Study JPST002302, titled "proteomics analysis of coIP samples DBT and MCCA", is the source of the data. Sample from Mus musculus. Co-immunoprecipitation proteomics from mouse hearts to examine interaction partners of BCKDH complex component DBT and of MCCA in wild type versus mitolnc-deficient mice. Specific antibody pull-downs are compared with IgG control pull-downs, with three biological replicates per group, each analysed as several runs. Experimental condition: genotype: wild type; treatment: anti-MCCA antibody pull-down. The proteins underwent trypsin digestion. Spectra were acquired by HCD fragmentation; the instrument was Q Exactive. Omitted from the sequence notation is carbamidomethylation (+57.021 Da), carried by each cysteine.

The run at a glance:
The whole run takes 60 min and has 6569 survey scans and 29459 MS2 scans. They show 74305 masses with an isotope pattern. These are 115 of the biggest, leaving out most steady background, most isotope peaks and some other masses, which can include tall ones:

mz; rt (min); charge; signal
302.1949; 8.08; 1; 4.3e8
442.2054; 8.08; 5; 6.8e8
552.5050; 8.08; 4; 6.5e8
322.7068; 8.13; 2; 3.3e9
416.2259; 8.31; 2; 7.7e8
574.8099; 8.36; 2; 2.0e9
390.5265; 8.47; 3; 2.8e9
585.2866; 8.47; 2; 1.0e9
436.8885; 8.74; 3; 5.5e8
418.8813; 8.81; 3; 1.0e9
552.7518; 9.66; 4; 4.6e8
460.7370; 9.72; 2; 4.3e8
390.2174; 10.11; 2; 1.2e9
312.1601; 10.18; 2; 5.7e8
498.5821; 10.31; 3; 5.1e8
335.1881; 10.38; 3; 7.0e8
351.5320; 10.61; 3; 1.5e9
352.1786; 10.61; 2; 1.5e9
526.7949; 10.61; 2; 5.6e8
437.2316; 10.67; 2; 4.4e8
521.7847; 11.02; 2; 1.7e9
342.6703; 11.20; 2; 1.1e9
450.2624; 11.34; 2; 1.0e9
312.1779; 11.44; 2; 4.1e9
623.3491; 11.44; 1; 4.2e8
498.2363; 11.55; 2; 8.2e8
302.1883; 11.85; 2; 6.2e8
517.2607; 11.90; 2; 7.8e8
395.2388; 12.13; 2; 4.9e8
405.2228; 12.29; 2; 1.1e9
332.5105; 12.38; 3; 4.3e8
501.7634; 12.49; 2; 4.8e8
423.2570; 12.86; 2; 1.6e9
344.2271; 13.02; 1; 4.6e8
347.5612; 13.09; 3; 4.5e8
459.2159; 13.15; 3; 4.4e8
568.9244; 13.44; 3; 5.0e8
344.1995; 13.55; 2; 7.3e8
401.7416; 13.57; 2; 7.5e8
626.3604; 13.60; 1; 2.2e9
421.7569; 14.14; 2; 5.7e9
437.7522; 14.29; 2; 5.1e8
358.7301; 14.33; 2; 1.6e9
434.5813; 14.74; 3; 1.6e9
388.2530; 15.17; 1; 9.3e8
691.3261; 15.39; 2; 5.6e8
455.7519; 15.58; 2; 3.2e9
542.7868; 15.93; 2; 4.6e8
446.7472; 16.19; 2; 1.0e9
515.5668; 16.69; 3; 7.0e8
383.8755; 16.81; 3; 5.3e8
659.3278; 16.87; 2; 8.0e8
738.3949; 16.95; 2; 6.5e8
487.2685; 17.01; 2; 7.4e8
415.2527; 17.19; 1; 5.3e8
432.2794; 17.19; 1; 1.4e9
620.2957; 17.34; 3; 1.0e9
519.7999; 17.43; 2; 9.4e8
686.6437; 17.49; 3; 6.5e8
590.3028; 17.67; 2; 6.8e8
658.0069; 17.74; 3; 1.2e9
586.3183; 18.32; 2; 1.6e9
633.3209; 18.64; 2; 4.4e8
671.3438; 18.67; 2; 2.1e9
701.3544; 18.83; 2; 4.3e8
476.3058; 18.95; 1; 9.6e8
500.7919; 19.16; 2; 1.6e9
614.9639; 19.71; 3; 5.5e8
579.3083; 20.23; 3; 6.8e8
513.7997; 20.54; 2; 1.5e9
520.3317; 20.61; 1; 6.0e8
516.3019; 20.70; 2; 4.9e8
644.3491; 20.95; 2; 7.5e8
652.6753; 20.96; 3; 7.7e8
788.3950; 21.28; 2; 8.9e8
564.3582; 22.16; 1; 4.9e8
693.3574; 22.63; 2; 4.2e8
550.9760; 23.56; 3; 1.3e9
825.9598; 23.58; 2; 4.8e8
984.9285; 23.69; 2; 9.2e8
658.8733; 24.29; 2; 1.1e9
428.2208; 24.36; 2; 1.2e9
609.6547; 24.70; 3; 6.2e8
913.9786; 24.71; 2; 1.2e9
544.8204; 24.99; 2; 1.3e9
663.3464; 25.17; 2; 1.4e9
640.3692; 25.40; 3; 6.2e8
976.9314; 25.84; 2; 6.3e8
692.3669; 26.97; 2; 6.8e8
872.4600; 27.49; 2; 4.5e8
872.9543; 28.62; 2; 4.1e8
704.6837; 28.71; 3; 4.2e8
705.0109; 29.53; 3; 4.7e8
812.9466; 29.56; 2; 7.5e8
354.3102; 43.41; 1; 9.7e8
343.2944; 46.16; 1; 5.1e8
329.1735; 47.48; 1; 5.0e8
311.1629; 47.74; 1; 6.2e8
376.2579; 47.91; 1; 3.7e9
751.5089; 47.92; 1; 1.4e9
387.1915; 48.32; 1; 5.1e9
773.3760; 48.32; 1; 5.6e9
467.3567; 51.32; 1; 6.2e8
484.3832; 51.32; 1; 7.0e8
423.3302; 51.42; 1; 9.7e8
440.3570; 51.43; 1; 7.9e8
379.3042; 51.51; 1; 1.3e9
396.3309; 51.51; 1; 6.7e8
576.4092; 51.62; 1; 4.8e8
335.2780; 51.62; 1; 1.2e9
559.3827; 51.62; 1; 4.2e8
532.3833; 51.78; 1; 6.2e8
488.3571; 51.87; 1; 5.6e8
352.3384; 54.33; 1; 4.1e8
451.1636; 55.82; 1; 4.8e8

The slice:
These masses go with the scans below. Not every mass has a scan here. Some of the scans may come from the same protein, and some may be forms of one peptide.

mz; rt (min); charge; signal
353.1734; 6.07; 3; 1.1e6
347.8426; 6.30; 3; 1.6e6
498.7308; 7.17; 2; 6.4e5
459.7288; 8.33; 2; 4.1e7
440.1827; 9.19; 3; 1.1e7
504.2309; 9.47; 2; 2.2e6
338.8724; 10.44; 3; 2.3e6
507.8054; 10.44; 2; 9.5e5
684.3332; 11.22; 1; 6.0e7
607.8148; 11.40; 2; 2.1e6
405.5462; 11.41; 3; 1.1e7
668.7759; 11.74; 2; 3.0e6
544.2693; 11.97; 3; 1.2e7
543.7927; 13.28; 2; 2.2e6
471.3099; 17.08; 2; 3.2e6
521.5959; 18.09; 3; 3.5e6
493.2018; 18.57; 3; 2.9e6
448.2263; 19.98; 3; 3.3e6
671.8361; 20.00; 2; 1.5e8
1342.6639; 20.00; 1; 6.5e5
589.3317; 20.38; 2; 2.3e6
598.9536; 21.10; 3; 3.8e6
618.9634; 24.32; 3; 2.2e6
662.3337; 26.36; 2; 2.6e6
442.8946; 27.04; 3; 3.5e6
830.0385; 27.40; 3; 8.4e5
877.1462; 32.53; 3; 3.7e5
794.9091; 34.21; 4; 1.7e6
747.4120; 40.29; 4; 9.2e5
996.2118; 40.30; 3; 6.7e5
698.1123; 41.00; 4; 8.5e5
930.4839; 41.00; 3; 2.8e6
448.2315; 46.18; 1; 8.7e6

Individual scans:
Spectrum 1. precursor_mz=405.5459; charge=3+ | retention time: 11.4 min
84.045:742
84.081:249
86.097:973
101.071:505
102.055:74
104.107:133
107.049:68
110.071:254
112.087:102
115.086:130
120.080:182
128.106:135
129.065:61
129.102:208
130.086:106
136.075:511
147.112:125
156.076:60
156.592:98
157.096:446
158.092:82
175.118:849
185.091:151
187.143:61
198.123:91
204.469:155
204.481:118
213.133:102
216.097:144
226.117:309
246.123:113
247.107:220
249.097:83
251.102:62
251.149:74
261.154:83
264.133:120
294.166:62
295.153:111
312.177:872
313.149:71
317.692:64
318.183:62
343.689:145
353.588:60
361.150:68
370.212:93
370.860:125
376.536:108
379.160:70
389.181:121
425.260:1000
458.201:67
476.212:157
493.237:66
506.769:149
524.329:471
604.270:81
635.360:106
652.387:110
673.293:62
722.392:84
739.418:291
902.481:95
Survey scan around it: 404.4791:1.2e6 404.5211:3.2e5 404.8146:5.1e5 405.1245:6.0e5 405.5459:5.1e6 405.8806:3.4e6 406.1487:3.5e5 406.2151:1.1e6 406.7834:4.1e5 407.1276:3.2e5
Ions assigned: 84.045 is imm. Q-NH3, 86.097 is imm. L/I, 101.071 is imm. Q, 110.071 is imm. H, 112.087 is imm. R-NH3, 136.075 is imm. Y, 156.592 is y2^2, 157.096 is a2, 158.092 is y1-NH3, 175.118 is y1, 185.091 is b2, 198.123 is int. PQ-CO, 213.133 is y3^2, 216.097 is int. SQ, 226.117 is int. PQ, 251.102 is int. YS, 251.149 is int. IH, 294.166 is y2-H2O, 295.153 is y2-NH3, 312.177 is y2, 313.149 is b3, 318.183 is y5-NH3^2, 361.150 is int. QYS-H2O, 370.212 is y6^2, 376.536 is y9^3, 379.160 is int. QYS, 389.181 is int. PQY, 425.260 is y3, 458.201 is b4-H2O, 476.212 is b4, 506.769 is y8-H2O^2, 524.329 is y4, 604.270 is int. PQYSQ, 635.360 is y5-NH3, 652.387 is y5, 673.293 is b6-H2O, 722.392 is y6-NH3, 739.418 is y6, 902.481 is y7
Peptide candidates: {"SPQYSQVIHR": "99%"}

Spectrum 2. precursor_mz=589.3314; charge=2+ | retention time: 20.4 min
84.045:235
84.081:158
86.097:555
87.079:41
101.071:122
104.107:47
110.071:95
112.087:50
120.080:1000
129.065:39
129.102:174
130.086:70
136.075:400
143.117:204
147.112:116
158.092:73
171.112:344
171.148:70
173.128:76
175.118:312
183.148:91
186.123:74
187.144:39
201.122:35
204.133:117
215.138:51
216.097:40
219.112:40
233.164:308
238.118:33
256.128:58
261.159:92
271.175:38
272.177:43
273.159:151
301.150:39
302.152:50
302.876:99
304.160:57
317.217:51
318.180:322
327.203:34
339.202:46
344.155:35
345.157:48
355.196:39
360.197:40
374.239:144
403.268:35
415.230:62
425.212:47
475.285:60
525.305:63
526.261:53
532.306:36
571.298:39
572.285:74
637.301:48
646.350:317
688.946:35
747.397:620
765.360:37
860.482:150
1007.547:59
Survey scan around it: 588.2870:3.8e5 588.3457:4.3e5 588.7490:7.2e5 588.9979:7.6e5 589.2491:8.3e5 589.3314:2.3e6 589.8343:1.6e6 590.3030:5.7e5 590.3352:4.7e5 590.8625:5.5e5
Ions assigned: 84.081 is imm. K-NH3, 86.097 is imm. L/I, 120.080 is imm. F, 129.102 is y1-H2O, 130.086 is y1-NH3, 143.117 is a2, 147.112 is y1, 171.112 is b2, 186.123 is y2-H2O, 187.144 is int. IT-CO, 204.133 is y2, 215.138 is int. IT, 216.097 is int. TGG, 219.112 is int. AF, 233.164 is int. FI-CO, 261.159 is int. FI, 317.217 is y3, 318.180 is b3, 374.239 is y4, 475.285 is y5, 532.306 is b5, 646.350 is b7, 747.397 is y9, 860.482 is y10, 1007.547 is y11
Peptide candidates: {"VAFITGGGTGLGK": "99%"}

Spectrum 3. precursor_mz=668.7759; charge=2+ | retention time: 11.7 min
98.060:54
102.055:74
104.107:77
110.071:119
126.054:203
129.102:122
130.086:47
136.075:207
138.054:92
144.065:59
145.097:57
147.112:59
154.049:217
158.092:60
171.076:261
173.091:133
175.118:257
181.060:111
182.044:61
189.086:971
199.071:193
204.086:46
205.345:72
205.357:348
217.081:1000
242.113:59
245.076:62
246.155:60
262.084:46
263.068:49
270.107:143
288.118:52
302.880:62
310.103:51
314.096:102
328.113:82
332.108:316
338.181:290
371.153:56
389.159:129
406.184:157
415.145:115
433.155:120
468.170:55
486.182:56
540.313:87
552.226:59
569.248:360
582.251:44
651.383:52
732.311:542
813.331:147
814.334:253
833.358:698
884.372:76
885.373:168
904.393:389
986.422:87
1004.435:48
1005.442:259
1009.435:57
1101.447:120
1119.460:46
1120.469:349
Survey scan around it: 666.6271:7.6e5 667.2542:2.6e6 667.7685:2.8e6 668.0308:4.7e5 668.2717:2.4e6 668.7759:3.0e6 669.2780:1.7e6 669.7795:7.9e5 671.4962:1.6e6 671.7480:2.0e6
Ions assigned: 102.055 is imm. E, 136.075 is imm. Y, 145.097 is int. TA-CO, 158.092 is y1-NH3, 173.091 is int. TA, 175.118 is y1, 189.086 is a2, 199.071 is b2-H2O, 217.081 is b2, 245.076 is int. ED, 246.155 is y2, 270.107 is int. DTA-H2O, 288.118 is int. DTA, 314.096 is b3-H2O, 332.108 is b3, 389.159 is y3-NH3, 406.184 is y3, 415.145 is b4-H2O, 433.155 is b4, 486.182 is b5-H2O, 552.226 is y4-NH3, 569.248 is y4, 732.311 is y5, 833.358 is y6, 904.393 is y7, 1005.442 is y8, 1120.469 is y9
Peptide candidates: {"SEDTATYYCAR": "99%"}

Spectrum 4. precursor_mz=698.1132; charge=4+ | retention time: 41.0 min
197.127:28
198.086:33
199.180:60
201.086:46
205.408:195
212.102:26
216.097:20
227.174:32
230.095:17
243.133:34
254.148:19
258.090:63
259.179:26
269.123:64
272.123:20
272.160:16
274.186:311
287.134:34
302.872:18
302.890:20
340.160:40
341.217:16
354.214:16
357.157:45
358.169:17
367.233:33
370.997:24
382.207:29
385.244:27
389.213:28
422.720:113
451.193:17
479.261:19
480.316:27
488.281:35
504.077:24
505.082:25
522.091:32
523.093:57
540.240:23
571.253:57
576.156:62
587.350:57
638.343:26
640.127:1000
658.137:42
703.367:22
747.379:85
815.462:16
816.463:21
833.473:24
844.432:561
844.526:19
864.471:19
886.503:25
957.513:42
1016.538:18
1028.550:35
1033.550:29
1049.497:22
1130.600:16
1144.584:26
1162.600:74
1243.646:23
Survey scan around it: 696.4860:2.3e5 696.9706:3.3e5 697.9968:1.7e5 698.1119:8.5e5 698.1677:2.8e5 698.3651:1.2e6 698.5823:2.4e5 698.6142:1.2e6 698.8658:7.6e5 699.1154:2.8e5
Ions assigned: 198.086 is int. GGT-H2O, 199.180 is a2, 201.086 is int. AE, 216.097 is int. GGT, 227.174 is b2, 230.095 is int. PC-CO, 243.133 is int. EI, 254.148 is int. LGT-H2O, 258.090 is int. PC, 272.123 is int. AAE, 272.160 is int. LGT, 274.186 is y2, 287.134 is int. AGGT, 357.157 is int. PCV, 367.233 is b4-H2O, 385.244 is b4, 389.213 is y3, 422.720 is y7^2, 479.261 is y8^2, 480.316 is b5-H2O, 488.281 is y4, 571.253 is int. PCVVD, 587.350 is y5, 747.379 is y6, 815.462 is b8-H2O, 833.473 is b8, 844.432 is y7, 886.503 is b9-H2O, 957.513 is y8, 1028.550 is y9, 1033.550 is b10, 1144.584 is b11-H2O, 1162.600 is b11, 1243.646 is y12
Peptide candidates: {"LLGTIYTAAEEIEAAGGTALPCVVDVR": "99%"}

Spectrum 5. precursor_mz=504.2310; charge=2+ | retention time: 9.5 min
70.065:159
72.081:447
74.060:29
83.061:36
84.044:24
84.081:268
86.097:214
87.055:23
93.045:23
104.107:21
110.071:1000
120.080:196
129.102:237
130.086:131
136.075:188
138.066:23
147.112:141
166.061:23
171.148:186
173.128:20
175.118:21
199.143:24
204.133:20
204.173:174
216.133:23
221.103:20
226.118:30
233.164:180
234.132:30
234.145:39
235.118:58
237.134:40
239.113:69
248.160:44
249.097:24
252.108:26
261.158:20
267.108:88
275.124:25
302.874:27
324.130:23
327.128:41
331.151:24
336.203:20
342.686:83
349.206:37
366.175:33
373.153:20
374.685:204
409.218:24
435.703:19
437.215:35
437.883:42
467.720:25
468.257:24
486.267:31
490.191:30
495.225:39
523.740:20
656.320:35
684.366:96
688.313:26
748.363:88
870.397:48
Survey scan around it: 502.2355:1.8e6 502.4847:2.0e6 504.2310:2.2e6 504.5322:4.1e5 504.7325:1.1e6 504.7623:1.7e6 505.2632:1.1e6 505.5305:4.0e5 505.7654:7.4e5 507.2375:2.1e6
Ions assigned: 70.065 is imm. P, 84.081 is imm. K-NH3, 87.055 is imm. N, 110.071 is imm. H, 120.080 is imm. F, 129.102 is y1-H2O, 130.086 is y1-NH3, 136.075 is imm. Y, 147.112 is y1, 216.133 is y2-H2O, 234.145 is y2, 235.118 is b2, 327.128 is int. PND, 331.151 is b3-H2O, 435.703 is y7^2, 490.191 is int. PNDY, 495.225 is p-H2O^2, 870.397 is y7
Peptide candidates: {"HPNDYFSK": "95%"}

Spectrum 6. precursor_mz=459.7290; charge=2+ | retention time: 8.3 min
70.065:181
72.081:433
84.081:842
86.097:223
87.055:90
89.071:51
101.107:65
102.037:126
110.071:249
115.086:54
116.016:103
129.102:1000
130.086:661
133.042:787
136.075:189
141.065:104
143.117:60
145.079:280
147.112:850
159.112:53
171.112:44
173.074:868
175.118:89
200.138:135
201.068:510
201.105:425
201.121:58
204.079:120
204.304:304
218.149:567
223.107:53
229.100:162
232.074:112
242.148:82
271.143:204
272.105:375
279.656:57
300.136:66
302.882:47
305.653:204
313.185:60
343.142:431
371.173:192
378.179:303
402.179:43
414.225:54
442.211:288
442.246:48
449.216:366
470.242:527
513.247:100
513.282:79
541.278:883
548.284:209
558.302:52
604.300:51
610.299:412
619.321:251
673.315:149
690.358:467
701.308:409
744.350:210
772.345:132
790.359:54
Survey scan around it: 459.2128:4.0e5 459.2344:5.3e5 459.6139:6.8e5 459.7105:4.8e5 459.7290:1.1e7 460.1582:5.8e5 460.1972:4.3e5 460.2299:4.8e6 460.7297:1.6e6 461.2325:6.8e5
Ions assigned: 72.081 is imm. V, 84.081 is imm. K-NH3, 87.055 is a1, 101.107 is imm. K, 129.102 is y1-H2O, 130.086 is y1-NH3, 133.042 is imm. C(cam), 147.112 is y1, 200.138 is y2-H2O, 201.121 is y2-NH3, 218.149 is y2, 371.173 is b3, 378.179 is y3, 402.179 is int. VACA, 449.216 is y4, 470.242 is b4, 513.282 is a5, 541.278 is b5, 548.284 is y5, 701.308 is b6, 744.350 is a7, 772.345 is b7
Peptide candidates: {"NQQVACAK": "90%"}

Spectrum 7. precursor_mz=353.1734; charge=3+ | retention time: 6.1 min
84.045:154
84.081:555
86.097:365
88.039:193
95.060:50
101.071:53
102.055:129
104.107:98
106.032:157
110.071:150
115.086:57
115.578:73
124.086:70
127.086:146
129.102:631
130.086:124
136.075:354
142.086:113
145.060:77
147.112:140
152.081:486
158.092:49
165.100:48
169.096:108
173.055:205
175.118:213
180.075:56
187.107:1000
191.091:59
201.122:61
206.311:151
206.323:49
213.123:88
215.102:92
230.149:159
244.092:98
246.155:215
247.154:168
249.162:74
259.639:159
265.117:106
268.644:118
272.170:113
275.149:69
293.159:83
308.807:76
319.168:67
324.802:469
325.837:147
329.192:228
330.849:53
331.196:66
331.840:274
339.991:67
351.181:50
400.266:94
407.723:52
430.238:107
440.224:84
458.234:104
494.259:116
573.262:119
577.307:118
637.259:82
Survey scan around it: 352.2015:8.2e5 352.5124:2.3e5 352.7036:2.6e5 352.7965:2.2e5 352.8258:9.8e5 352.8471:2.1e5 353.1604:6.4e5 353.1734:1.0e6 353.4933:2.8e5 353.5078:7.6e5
Ions assigned: 84.045 is imm. E-H2O, 84.081 is imm. K-NH3, 86.097 is imm. L/I, 88.039 is imm. D, 102.055 is imm. E, 110.071 is imm. H, 152.081 is a1, 158.092 is y1-NH3, 175.118 is y1, 180.075 is b1, 246.155 is y2, 259.639 is b4-H2O^2, 268.644 is b4^2, 275.149 is b2-H2O, 293.159 is b2, 329.192 is y3-CH4SO, 331.840 is p-CH4SO^3, 458.234 is y4-CH4SO, 573.262 is y5-CH4SO, 637.259 is y5
Peptide candidates: {"(+42.01)-HLKDEM(+15.99)AR": "70%"}

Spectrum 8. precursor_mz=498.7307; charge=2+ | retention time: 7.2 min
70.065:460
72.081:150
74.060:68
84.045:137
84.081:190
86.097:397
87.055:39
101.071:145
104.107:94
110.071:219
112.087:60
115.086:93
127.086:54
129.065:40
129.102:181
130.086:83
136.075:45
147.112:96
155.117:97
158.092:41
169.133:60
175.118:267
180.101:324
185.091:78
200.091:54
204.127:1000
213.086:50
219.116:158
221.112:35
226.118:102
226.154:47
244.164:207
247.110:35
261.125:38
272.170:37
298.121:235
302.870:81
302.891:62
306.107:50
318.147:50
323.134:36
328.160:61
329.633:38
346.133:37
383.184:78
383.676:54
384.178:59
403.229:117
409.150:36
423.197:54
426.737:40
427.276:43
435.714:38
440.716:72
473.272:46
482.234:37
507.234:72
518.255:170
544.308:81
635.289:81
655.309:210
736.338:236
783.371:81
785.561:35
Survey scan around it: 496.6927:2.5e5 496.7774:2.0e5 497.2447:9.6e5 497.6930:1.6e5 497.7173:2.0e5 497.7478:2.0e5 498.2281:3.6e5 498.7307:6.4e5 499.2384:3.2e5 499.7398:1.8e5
Ions assigned: 70.065 is imm. P, 84.045 is imm. Q-NH3, 86.097 is imm. L/I, 101.071 is imm. Q, 110.071 is imm. H, 112.087 is imm. R-NH3, 158.092 is y1-NH3, 175.118 is y1, 185.091 is a2, 213.086 is b2, 323.134 is b3-H2O, 328.160 is y5^2, 383.184 is y6-H2O^2, 383.676 is y6-NH3^2, 384.178 is y6-NH3^2 M+1, 403.229 is y3, 440.716 is y7^2, 518.255 is y4, 655.309 is y5, 783.371 is y6
Peptide candidates: {"DPQHDLDR at M+1": "90%", "LM(+15.99)TQMNSR": "5%"}
Another sequence also explains some of the peaks.

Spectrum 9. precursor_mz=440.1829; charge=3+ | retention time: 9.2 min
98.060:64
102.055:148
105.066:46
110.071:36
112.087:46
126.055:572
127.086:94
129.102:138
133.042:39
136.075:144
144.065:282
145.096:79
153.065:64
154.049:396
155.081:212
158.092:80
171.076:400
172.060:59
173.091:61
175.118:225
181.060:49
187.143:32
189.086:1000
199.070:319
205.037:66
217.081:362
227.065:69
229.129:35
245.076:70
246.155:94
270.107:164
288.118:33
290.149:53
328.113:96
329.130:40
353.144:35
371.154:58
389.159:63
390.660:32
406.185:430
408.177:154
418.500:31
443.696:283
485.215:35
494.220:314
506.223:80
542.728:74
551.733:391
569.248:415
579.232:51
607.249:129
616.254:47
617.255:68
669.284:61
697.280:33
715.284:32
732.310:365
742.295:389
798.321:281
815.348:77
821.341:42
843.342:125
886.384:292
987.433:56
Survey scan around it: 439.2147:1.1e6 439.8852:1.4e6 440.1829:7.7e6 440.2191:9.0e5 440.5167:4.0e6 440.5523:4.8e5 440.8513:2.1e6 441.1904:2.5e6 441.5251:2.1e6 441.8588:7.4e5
Relative to scan 3, this peptide measures about 18.01 Da lighter. Recurring here: that scan's b2, y1, y2, y3, y4 and y5. Moved by the same mass: scan 3's y6 to 815.348, y7 to 886.384, y8 to 987.433.
Ions assigned: 102.055 is imm. E, 112.087 is imm. R-NH3, 127.086 is int. AT(-18.01)-CO, 133.042 is imm. C(cam), 136.075 is imm. Y, 145.096 is int. TA-CO, 155.081 is int. AT(-18.01), 158.092 is y1-NH3, 173.091 is int. TA, 175.118 is y1, 189.086 is a2, 199.070 is b2-H2O, 217.081 is b2, 227.065 is int. ED-H2O, 229.129 is y2-NH3, 245.076 is int. ED, 246.155 is y2, 270.107 is int. DTA-H2O, 288.118 is int. DTA, 371.154 is int. DTAT(-18.01), 389.159 is y3-NH3, 406.185 is y3, 408.177 is y6^2, 443.696 is y7^2, 485.215 is y8-H2O^2, 494.220 is y8^2, 542.728 is y9-H2O^2, 551.733 is y9^2, 569.248 is y4, 607.249 is y10-H2O^2, 616.254 is y10^2, 715.284 is y5-NH3, 732.310 is y5, 798.321 is y6-NH3, 815.348 is y6, 886.384 is y7, 987.433 is y8
Peptide candidates: {"SEDTAT(-18.01)YYCAR": "90%"}

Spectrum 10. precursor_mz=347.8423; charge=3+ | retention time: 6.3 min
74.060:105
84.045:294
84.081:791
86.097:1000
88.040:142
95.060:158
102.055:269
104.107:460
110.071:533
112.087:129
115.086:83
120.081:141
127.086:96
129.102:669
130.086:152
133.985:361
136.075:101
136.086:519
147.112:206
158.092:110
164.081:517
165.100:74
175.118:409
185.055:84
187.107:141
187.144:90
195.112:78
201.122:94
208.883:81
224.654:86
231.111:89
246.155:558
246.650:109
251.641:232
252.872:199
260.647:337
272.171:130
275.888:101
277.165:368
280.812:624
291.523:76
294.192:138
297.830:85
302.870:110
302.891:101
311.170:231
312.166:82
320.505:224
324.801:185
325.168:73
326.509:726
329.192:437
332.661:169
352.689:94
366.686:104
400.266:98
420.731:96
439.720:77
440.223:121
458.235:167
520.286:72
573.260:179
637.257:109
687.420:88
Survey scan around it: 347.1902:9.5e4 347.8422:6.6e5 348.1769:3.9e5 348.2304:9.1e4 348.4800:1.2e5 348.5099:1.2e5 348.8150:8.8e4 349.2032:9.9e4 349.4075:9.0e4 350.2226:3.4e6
Ions assigned: 84.045 is imm. E-H2O, 84.081 is imm. K-NH3, 86.097 is imm. L/I, 88.040 is imm. D, 102.055 is imm. E, 110.071 is imm. H, 112.087 is imm. R-NH3, 136.086 is a1, 158.092 is y1-NH3, 164.081 is b1, 175.118 is y1, 246.155 is y2, 251.641 is b4-H2O^2, 260.647 is b4^2, 277.165 is b2, 325.168 is b5^2, 326.509 is p-CH4SO^3, 329.192 is y3-CH4SO, 439.720 is y7^2, 458.235 is y4-CH4SO, 520.286 is b4, 573.260 is y5-CH4SO, 637.257 is y5
Peptide candidates: {"(+26.02)-HLKDEM(+15.99)AR": "85%"}

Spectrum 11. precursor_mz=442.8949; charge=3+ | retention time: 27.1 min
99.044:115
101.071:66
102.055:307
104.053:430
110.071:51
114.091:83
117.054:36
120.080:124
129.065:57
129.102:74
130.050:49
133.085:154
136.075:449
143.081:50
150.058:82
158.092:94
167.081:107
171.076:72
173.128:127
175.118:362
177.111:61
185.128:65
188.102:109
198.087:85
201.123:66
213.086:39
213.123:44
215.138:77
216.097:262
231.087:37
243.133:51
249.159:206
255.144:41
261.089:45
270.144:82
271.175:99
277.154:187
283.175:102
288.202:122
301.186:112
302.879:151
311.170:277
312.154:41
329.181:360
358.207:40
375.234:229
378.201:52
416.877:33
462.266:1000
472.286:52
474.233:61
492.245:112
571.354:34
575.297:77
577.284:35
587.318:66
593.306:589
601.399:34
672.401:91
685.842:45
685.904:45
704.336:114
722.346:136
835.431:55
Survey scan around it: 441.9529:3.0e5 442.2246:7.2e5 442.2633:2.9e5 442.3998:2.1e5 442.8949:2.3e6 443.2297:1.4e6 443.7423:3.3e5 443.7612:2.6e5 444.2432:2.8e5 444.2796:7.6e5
Ions assigned: 102.055 is imm. E, 104.053 is imm. M, 136.075 is imm. Y, 158.092 is y1-NH3, 173.128 is int. SL-CO, 175.118 is y1, 188.102 is a2, 198.087 is b2-H2O, 201.123 is int. SL, 215.138 is int. TL, 216.097 is b2, 243.133 is int. LE, 249.159 is int. LY-CO, 261.089 is int. EM, 271.175 is y2-NH3, 277.154 is int. LY, 288.202 is y2, 301.186 is a3, 311.170 is b3-H2O, 312.154 is b3-NH3, 329.181 is b3, 358.207 is y3-NH3, 375.234 is y3, 378.201 is int. TLY, 462.266 is y4, 474.233 is b4-H2O, 492.245 is b4, 575.297 is y5-H2O, 587.318 is b5-H2O, 593.306 is y5, 704.336 is y6-H2O, 722.346 is y6, 835.431 is y7
Peptide candidates: {"NTLYLEMSSLR": "99%"}

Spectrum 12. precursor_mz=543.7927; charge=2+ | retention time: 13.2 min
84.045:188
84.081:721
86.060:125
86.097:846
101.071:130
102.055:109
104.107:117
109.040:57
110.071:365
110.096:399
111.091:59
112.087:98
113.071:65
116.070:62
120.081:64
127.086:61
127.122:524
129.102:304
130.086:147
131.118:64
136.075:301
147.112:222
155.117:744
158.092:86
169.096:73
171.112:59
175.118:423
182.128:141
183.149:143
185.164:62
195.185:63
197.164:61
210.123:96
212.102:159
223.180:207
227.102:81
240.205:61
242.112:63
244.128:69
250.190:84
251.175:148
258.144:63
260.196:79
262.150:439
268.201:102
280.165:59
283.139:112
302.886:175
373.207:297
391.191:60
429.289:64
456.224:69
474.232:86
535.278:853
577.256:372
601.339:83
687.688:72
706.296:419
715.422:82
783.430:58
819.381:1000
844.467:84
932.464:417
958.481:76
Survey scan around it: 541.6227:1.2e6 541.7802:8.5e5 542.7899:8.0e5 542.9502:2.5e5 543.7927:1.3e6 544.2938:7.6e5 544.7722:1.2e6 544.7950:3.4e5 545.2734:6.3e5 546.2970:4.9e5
Ions assigned: 84.045 is imm. E-H2O, 84.081 is imm. K-NH3, 86.097 is imm. L/I, 102.055 is imm. E, 112.087 is imm. R-NH3, 127.122 is a1, 155.117 is b1, 158.092 is y1-NH3, 175.118 is y1, 240.205 is a2, 250.190 is b2-H2O, 251.175 is b2-NH3, 262.150 is y2, 268.201 is b2, 391.191 is y3, 535.278 is p-NH3^2, 577.256 is y5, 706.296 is y6, 819.381 is y7, 932.464 is y8
Peptide candidates: {"(+26.02)-KLLEGEESR": "90%"}

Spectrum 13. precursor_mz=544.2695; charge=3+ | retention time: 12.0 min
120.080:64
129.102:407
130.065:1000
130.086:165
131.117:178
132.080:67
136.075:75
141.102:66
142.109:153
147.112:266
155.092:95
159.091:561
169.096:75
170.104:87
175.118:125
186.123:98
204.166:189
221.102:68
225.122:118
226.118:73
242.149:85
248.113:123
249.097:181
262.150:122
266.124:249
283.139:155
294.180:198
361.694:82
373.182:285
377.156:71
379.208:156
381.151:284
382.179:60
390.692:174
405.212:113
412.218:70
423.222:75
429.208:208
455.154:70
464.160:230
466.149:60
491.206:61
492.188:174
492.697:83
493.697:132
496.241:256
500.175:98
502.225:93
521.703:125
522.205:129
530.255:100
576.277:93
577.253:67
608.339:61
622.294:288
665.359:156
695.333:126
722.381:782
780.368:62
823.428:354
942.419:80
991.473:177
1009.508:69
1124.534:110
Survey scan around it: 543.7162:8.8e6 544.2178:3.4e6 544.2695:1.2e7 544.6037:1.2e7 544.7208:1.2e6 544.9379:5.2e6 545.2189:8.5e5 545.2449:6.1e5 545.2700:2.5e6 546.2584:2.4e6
Ions assigned: none made
Peptide candidates: not identified

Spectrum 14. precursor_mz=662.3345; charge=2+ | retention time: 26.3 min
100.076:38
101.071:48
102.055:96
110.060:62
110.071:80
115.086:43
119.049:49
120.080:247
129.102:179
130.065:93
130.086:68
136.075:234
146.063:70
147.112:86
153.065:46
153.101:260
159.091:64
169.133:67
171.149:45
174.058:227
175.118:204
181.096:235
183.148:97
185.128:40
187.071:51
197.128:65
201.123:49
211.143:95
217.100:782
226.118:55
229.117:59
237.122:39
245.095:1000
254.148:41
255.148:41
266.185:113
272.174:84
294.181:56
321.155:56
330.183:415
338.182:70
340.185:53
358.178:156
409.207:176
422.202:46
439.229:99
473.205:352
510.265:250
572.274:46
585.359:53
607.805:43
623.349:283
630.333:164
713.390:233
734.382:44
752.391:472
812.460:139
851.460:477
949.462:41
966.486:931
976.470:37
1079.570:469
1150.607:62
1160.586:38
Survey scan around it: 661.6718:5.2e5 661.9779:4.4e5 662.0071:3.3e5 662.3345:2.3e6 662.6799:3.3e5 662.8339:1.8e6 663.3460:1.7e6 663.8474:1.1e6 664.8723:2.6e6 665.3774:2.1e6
Ions assigned: 102.055 is imm. E, 136.075 is imm. Y, 146.063 is a1, 174.058 is b1, 175.118 is y1, 181.096 is b2-CH4SO, 185.128 is int. AL, 201.123 is int. LD-CO, 217.100 is a2, 229.117 is int. LD, 245.095 is b2, 294.181 is b3-CH4SO, 321.155 is y2-NH3, 330.183 is a3, 338.182 is y2, 358.178 is b3, 409.207 is b4-CH4SO, 422.202 is y3-NH3, 439.229 is y3, 473.205 is b4, 510.265 is y4, 572.274 is b5, 623.349 is y5, 630.333 is p-CH4SO^2, 734.382 is y6-H2O, 752.391 is y6, 851.460 is y7, 949.462 is y8-NH3, 966.486 is y8, 1079.570 is y9, 1150.607 is y10
Peptide candidates: {"(+26.02)-M(+15.99)ALDVEIATYR": "90%"}

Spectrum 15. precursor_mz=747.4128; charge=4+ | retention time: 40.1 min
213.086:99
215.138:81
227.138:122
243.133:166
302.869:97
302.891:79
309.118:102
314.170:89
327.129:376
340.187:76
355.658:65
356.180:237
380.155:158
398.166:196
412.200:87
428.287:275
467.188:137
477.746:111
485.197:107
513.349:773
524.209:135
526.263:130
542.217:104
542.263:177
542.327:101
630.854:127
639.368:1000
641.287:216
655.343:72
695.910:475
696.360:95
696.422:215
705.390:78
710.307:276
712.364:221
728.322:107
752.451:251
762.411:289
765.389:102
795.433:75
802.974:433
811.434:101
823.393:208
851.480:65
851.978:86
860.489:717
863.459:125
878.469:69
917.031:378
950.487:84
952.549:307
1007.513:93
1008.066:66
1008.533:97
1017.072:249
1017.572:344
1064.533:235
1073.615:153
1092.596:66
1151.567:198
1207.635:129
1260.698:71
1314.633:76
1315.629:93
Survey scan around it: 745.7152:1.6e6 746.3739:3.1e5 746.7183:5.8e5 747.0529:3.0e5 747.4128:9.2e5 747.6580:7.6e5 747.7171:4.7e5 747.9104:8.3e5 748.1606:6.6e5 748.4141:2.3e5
Ions assigned: 213.086 is b2, 215.138 is int. TI, 243.133 is int. LE, 309.118 is b3-H2O, 314.170 is int. LEA, 327.129 is b3, 380.155 is b4-H2O, 398.166 is b4, 467.188 is b5-H2O, 485.197 is b5, 513.349 is y4, 524.209 is b6-H2O, 542.217 is b6, 630.854 is y11-NH3^2, 639.368 is y11^2, 641.287 is b7, 695.910 is y12^2, 710.307 is b8-H2O, 728.322 is b8, 752.451 is y13^2, 802.974 is y14^2, 823.393 is b9-H2O, 851.480 is y15-H2O^2, 851.978 is y15-NH3^2, 860.489 is y15^2, 917.031 is y16^2, 952.549 is y17^2, 1008.066 is y18-H2O^2, 1017.072 is y18^2, 1017.572 is y18^2 M+1, 1073.615 is y19^2, 1260.698 is y11-NH3
Peptide candidates: {"(+26.02)-EGNASGVSLLEALDTILPPTRPTDKPLR": "90%"}

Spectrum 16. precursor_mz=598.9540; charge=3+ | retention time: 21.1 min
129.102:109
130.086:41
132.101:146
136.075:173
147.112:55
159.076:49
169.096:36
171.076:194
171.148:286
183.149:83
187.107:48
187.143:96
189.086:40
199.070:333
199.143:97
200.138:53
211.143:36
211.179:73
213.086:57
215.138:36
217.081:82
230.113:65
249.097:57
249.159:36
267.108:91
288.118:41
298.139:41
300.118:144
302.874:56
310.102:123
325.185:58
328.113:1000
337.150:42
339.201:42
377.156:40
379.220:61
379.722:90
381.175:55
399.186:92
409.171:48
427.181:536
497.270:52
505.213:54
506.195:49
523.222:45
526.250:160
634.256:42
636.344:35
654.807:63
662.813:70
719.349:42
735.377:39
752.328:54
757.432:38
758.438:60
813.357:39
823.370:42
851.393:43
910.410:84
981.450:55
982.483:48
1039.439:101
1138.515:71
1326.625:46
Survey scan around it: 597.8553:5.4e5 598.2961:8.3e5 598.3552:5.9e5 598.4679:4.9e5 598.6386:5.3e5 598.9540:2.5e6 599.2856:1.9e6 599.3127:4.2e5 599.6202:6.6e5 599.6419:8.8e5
Ions assigned: 132.101 is y1, 169.096 is int. VS-H2O, 171.076 is a2, 171.148 is int. VV-CO, 187.107 is int. VS, 189.086 is int. SE-CO, 199.070 is b2, 199.143 is int. VV, 217.081 is int. SE, 230.113 is int. TQ, 249.097 is int. HE-H2O, 267.108 is int. HE, 288.118 is int. SEA, 300.118 is a3, 310.102 is b3-H2O, 328.113 is b3, 399.186 is a4, 409.171 is b4-H2O, 427.181 is b4, 497.270 is y4, 523.222 is int. QQHE, 526.250 is b5, 735.377 is y6-H2O, 813.357 is b8, 823.370 is b15-H2O^2, 982.483 is y8
Peptide candidates: {"(+26.02)-DGEVVSEATQQQHEVL": "40%"}

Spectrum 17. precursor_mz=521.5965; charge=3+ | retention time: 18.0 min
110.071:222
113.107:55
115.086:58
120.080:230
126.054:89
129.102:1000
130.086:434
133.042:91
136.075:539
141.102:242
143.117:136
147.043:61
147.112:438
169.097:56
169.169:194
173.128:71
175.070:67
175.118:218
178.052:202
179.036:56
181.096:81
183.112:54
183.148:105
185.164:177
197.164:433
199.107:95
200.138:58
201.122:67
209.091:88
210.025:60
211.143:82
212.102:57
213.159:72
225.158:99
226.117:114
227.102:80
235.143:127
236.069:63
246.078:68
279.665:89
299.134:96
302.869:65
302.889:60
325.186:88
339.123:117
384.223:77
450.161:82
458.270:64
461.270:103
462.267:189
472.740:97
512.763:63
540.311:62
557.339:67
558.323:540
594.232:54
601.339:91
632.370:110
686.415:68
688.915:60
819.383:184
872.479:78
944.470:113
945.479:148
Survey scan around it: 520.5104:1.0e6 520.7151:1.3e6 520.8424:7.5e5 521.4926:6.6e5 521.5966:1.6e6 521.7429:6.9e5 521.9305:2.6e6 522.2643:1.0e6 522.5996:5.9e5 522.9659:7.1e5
Ions assigned: none made
Peptide candidates: none found

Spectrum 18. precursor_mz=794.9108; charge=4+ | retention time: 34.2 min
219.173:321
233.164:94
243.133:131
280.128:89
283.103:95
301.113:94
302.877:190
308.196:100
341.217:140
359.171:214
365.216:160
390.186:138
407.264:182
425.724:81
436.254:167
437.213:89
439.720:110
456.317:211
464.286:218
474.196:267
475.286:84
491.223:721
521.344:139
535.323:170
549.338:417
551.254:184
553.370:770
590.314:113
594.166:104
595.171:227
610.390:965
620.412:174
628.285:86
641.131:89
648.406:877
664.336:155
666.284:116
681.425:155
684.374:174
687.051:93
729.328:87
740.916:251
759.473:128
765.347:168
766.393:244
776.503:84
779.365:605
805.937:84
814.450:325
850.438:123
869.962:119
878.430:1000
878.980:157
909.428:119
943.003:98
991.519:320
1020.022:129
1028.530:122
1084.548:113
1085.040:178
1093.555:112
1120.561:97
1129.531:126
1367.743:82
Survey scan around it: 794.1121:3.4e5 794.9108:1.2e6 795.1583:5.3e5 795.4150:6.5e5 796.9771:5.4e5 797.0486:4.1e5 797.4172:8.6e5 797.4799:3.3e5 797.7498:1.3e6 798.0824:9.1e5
Ions assigned: 283.103 is int. EGN-H2O, 301.113 is int. EGN, 390.186 is b7^2, 437.213 is b4, 439.720 is b8^2, 551.254 is b5, 664.336 is b6, 779.365 is b7, 850.438 is a8, 878.430 is b8, 878.980 is y15^2, 991.519 is b9, 1020.022 is y18-H2O^2, 1084.548 is y19-H2O^2, 1085.040 is y19-NH3^2, 1093.555 is y19^2, 1120.561 is b10
Peptide candidates: {"LGEHNIN(+0.98)VLEGNEQ(+0.98)FIDAANIVKHPKFK": "35%", "LGEHNIN(+0.98)VLEGNEQFIDAAN(+0.98)IVKHPKFK": "30%", "LGEHNIN(+0.98)VLEGN(+0.98)EQFIDAANIVKHPKFK": "20%"}
The site of the modification is ambiguous.

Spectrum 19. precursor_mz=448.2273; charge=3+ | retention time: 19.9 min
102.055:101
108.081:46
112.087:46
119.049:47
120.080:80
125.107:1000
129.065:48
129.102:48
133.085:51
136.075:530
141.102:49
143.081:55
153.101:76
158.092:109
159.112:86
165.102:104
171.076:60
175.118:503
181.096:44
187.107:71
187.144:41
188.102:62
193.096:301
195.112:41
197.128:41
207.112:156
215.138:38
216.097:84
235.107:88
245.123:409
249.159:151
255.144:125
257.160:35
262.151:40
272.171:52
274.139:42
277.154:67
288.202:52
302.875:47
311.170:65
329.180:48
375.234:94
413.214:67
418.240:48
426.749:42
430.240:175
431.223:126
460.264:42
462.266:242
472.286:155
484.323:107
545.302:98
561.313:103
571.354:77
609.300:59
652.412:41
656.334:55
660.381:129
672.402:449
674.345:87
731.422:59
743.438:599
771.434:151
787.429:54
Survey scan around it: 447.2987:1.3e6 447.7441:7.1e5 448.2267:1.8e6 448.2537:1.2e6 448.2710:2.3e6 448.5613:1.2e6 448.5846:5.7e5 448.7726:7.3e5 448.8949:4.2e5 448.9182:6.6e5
Relative to scan 11, this peptide measures about 16.00 Da heavier. Shared peaks include scan 11's b2, b3, y1, y2, y3 and y4. Shifted by that mass: scan 11's y5 to 609.300.
Ions assigned: 102.055 is imm. E, 112.087 is imm. R-NH3, 136.075 is imm. Y, 158.092 is y1-NH3, 175.118 is y1, 188.102 is a2, 216.097 is b2, 288.202 is y2, 311.170 is b3-H2O, 329.180 is b3, 375.234 is y3, 462.266 is y4, 545.302 is y5-CH4SO, 609.300 is y5, 674.345 is y6-CH4SO, 787.429 is y7-CH4SO
Peptide candidates: {"NTLYLEM(+15.99)SSLR": "99%"}

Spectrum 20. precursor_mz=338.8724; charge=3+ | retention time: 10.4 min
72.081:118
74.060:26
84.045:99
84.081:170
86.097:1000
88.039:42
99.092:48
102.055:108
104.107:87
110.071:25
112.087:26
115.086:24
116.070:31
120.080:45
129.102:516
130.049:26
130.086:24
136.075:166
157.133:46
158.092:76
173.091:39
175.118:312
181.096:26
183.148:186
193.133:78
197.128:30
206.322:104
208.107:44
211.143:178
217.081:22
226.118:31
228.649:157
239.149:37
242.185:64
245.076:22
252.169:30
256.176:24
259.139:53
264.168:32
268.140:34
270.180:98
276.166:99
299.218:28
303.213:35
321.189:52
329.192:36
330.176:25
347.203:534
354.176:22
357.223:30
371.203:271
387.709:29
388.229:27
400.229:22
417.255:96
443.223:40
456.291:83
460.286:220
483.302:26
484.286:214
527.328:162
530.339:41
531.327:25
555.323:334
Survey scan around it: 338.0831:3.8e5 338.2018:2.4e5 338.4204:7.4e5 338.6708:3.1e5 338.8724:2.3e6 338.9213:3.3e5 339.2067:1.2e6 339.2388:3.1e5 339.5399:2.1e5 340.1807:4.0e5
Ions assigned: 72.081 is imm. V, 74.060 is imm. T, 86.097 is imm. L/I, 88.039 is imm. D, 112.087 is imm. R-NH3, 120.080 is b2-NH3^2, 158.092 is y1-NH3, 173.091 is int. AT, 175.118 is y1, 239.149 is b2-NH3, 256.176 is b2, 259.139 is y2-NH3, 276.166 is y2, 329.192 is y3-H2O, 330.176 is y3-NH3, 347.203 is y3, 354.176 is b3-NH3, 371.203 is b3, 456.291 is a4, 460.286 is y4, 484.286 is b4, 527.328 is a5, 531.327 is y5, 555.323 is b5
Peptide candidates: {"VRDIAIATR": "99%"}

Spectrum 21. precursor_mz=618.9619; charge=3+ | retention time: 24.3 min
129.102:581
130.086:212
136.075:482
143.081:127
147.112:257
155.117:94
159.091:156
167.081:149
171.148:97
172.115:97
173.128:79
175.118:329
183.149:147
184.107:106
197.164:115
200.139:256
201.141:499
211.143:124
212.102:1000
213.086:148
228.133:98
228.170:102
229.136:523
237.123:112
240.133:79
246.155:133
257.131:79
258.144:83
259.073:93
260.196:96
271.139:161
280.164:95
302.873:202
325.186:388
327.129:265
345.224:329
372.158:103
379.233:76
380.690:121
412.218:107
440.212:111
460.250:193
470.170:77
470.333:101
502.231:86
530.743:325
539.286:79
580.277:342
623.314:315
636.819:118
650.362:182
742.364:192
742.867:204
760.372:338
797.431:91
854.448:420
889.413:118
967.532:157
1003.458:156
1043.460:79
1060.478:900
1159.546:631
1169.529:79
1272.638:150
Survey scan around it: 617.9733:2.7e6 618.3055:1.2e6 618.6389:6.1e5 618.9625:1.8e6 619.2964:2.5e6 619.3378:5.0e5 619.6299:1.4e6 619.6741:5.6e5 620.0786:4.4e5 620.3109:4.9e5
Ions assigned: 129.102 is y1-H2O, 130.086 is y1-NH3, 147.112 is y1, 183.149 is a2, 211.143 is b2, 539.286 is y5, 636.819 is y11^2, 742.867 is y13^2, 1169.529 is b10, 1272.638 is y11
Peptide candidates: {"LPCDPGPQ(+0.98)RFFSFGTK": "60%"}

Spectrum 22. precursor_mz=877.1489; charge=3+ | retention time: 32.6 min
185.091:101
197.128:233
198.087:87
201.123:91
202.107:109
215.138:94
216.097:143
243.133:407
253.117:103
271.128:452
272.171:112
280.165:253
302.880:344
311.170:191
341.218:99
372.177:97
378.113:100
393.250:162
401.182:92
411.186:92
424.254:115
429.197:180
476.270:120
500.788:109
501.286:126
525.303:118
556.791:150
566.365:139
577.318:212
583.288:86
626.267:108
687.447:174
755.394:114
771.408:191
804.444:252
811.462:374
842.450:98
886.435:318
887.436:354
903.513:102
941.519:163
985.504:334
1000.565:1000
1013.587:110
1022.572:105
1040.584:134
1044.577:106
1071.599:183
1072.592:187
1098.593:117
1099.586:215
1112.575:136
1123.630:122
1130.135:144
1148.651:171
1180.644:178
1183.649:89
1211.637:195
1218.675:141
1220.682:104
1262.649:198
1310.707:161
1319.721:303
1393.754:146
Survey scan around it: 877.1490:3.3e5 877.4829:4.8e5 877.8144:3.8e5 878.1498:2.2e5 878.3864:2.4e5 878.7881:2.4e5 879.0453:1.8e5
Ions assigned: 197.128 is int. PV, 201.123 is int. VT, 215.138 is int. IT, 243.133 is a2, 253.117 is b2-H2O, 271.128 is b2, 311.170 is int. PVN, 372.177 is b3, 401.182 is int. PGM(+15.99)V, 411.186 is b4-H2O, 424.254 is int. PVNI, 429.197 is b4, 476.270 is y4, 500.788 is y9^2, 501.286 is y9^2 M+1, 525.303 is int. PVNIT, 556.791 is b10^2, 577.318 is y5, 771.408 is b14-NH3^2, 804.444 is y7, 811.462 is b7, 903.513 is y8, 1000.565 is y9, 1044.577 is y19^2, 1071.599 is y10, 1112.575 is b10, 1183.649 is a11, 1211.637 is b11, 1218.675 is y11, 1310.707 is b12, 1319.721 is y12, 1393.754 is b13-H2O
Peptide candidates: {"(+42.01)-VETGILRPGM(+15.99)VVTFAPVNITTEVK": "45%", "(+42.01)-VETGILRP(+15.99)GMVVTFAPVNITTEVK": "40%"}
The site of the modification is ambiguous.

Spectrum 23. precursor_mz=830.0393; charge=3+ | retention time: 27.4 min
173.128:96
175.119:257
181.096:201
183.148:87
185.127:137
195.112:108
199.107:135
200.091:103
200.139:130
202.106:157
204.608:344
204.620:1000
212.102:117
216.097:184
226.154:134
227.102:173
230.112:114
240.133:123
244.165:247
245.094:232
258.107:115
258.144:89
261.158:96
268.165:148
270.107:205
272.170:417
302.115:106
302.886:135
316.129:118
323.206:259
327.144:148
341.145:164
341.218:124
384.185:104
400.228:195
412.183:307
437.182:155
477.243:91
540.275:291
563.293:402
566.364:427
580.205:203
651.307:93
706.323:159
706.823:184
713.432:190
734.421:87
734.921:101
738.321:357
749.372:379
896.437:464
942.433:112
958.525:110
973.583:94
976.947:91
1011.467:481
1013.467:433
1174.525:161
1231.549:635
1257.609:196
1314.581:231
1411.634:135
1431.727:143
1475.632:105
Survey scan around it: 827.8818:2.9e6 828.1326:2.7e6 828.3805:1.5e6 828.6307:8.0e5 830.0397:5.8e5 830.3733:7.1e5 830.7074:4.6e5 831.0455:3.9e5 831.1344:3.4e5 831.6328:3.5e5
Ions assigned: 175.119 is y1, 240.133 is int. AAP, 258.107 is int. DAA, 270.107 is int. PGD, 272.170 is y2, 302.115 is int. PM(+15.99)G, 327.144 is b3-H2O, 341.145 is int. PGDA, 400.228 is y3, 412.183 is int. PGDAA, 563.293 is y4, 580.205 is int. PM(+15.99)GYD, 706.323 is y11-CH4SO^2, 706.823 is y11-CH4SO^2 M+1, 738.321 is y11^2, 749.372 is y5, 896.437 is y6, 942.433 is b9, 1011.467 is y7, 1013.467 is b10, 1174.525 is y8, 1231.549 is y9, 1314.581 is b13, 1411.634 is y11-CH4SO, 1475.632 is y11
Peptide candidates: {"GTWEKPGDAAPM(+15.99)GYDFWYQPR": "99%"}

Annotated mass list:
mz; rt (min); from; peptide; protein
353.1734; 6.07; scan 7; (+42.01)-HLKDEM(+15.99)AR (uncertain); Des, if the peptide is right
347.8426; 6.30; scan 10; (+26.02)-HLKDEM(+15.99)AR; Des
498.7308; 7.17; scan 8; DPQHDLDR at M+1; Uqcrfs1
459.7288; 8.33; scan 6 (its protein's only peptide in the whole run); NQQVACAK; Asb9 (rests on one peptide)
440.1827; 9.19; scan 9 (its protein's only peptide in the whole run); SEDTAT(-18.01)YYCAR; IgA heavy chain variable region (K7T9L3) (rests on one peptide)
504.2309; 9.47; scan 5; HPNDYFSK; Pdp1
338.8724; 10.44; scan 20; VRDIAIATR; Atad3a
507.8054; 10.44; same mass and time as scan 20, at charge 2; VRDIAIATR; Atad3a
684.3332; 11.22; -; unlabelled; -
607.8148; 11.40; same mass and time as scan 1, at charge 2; SPQYSQVIHR; Selenbp1 (or a close relative)
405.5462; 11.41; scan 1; SPQYSQVIHR; Selenbp1 (or a close relative)
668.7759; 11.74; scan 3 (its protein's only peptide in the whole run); SEDTATYYCAR; IgA heavy chain variable region (K7T9L3) (rests on one peptide)
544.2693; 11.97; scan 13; unlabelled; -
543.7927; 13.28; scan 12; (+26.02)-KLLEGEESR; Des (or a close relative)
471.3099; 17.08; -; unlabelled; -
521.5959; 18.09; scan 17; unlabelled; -
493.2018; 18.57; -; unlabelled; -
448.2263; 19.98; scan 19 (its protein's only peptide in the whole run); NTLYLEM(+15.99)SSLR; IgA heavy chain variable region (K7TDT7) (rests on one peptide)
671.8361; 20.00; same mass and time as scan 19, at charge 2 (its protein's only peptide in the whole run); NTLYLEM(+15.99)SSLR; IgA heavy chain variable region (K7TDT7) (rests on one peptide)
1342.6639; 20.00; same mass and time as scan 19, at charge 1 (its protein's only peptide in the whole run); NTLYLEM(+15.99)SSLR; IgA heavy chain variable region (K7TDT7) (rests on one peptide)
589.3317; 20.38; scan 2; VAFITGGGTGLGK; Decr1
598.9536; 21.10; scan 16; (+26.02)-DGEVVSEATQQQHEVL (only a guess); Des, if the peptide is right
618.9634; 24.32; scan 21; LPCDPGPQ(+0.98)RFFSFGTK (uncertain); Decr1, if the peptide is right
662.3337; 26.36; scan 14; (+26.02)-M(+15.99)ALDVEIATYR; Des
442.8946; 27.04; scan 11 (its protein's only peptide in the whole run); NTLYLEMSSLR; IgA heavy chain variable region (K7TDT7) (rests on one peptide)
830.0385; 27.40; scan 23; GTWEKPGDAAPM(+15.99)GYDFWYQPR; Selenbp1
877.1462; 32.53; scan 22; (+42.01)-VETGILRPGM(+15.99)VVTFAPVNITTEVK (site uncertain); Eef1a2
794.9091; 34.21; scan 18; LGEHNIN(+0.98)VLEGNEQ(+0.98)FIDAANIVKHPKFK (site uncertain); a variant or close relative of Try10
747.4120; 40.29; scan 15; (+26.02)-EGNASGVSLLEALDTILPPTRPTDKPLR; Eef1a2
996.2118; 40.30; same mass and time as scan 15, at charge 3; (+26.02)-EGNASGVSLLEALDTILPPTRPTDKPLR; Eef1a2
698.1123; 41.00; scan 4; LLGTIYTAAEEIEAAGGTALPCVVDVR; Hsdl2
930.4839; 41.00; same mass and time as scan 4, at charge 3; LLGTIYTAAEEIEAAGGTALPCVVDVR; Hsdl2
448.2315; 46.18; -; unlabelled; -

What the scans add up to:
- Scans 1 and 23: 2 peptides of Methanethiol oxidase (Selenbp1, P17563). These scans cover residues 53-62 and 175-195 of its 472 residues. 1 of the peptides could also come from a close relative.
- Scans 10, 12 and 14: 3 peptides of Desmin (Des, P31001). These scans cover residues 375-382 and 395-414 of its 469 residues. 1 of the peptides could also come from a close relative. Scans 7 and 16 may belong here too.
- Scans 15 and 22: 2 peptides of Elongation factor 1-alpha 2 (Eef1a2, P62631). These scans cover residues 220-247 and 267-290 of its 463 residues.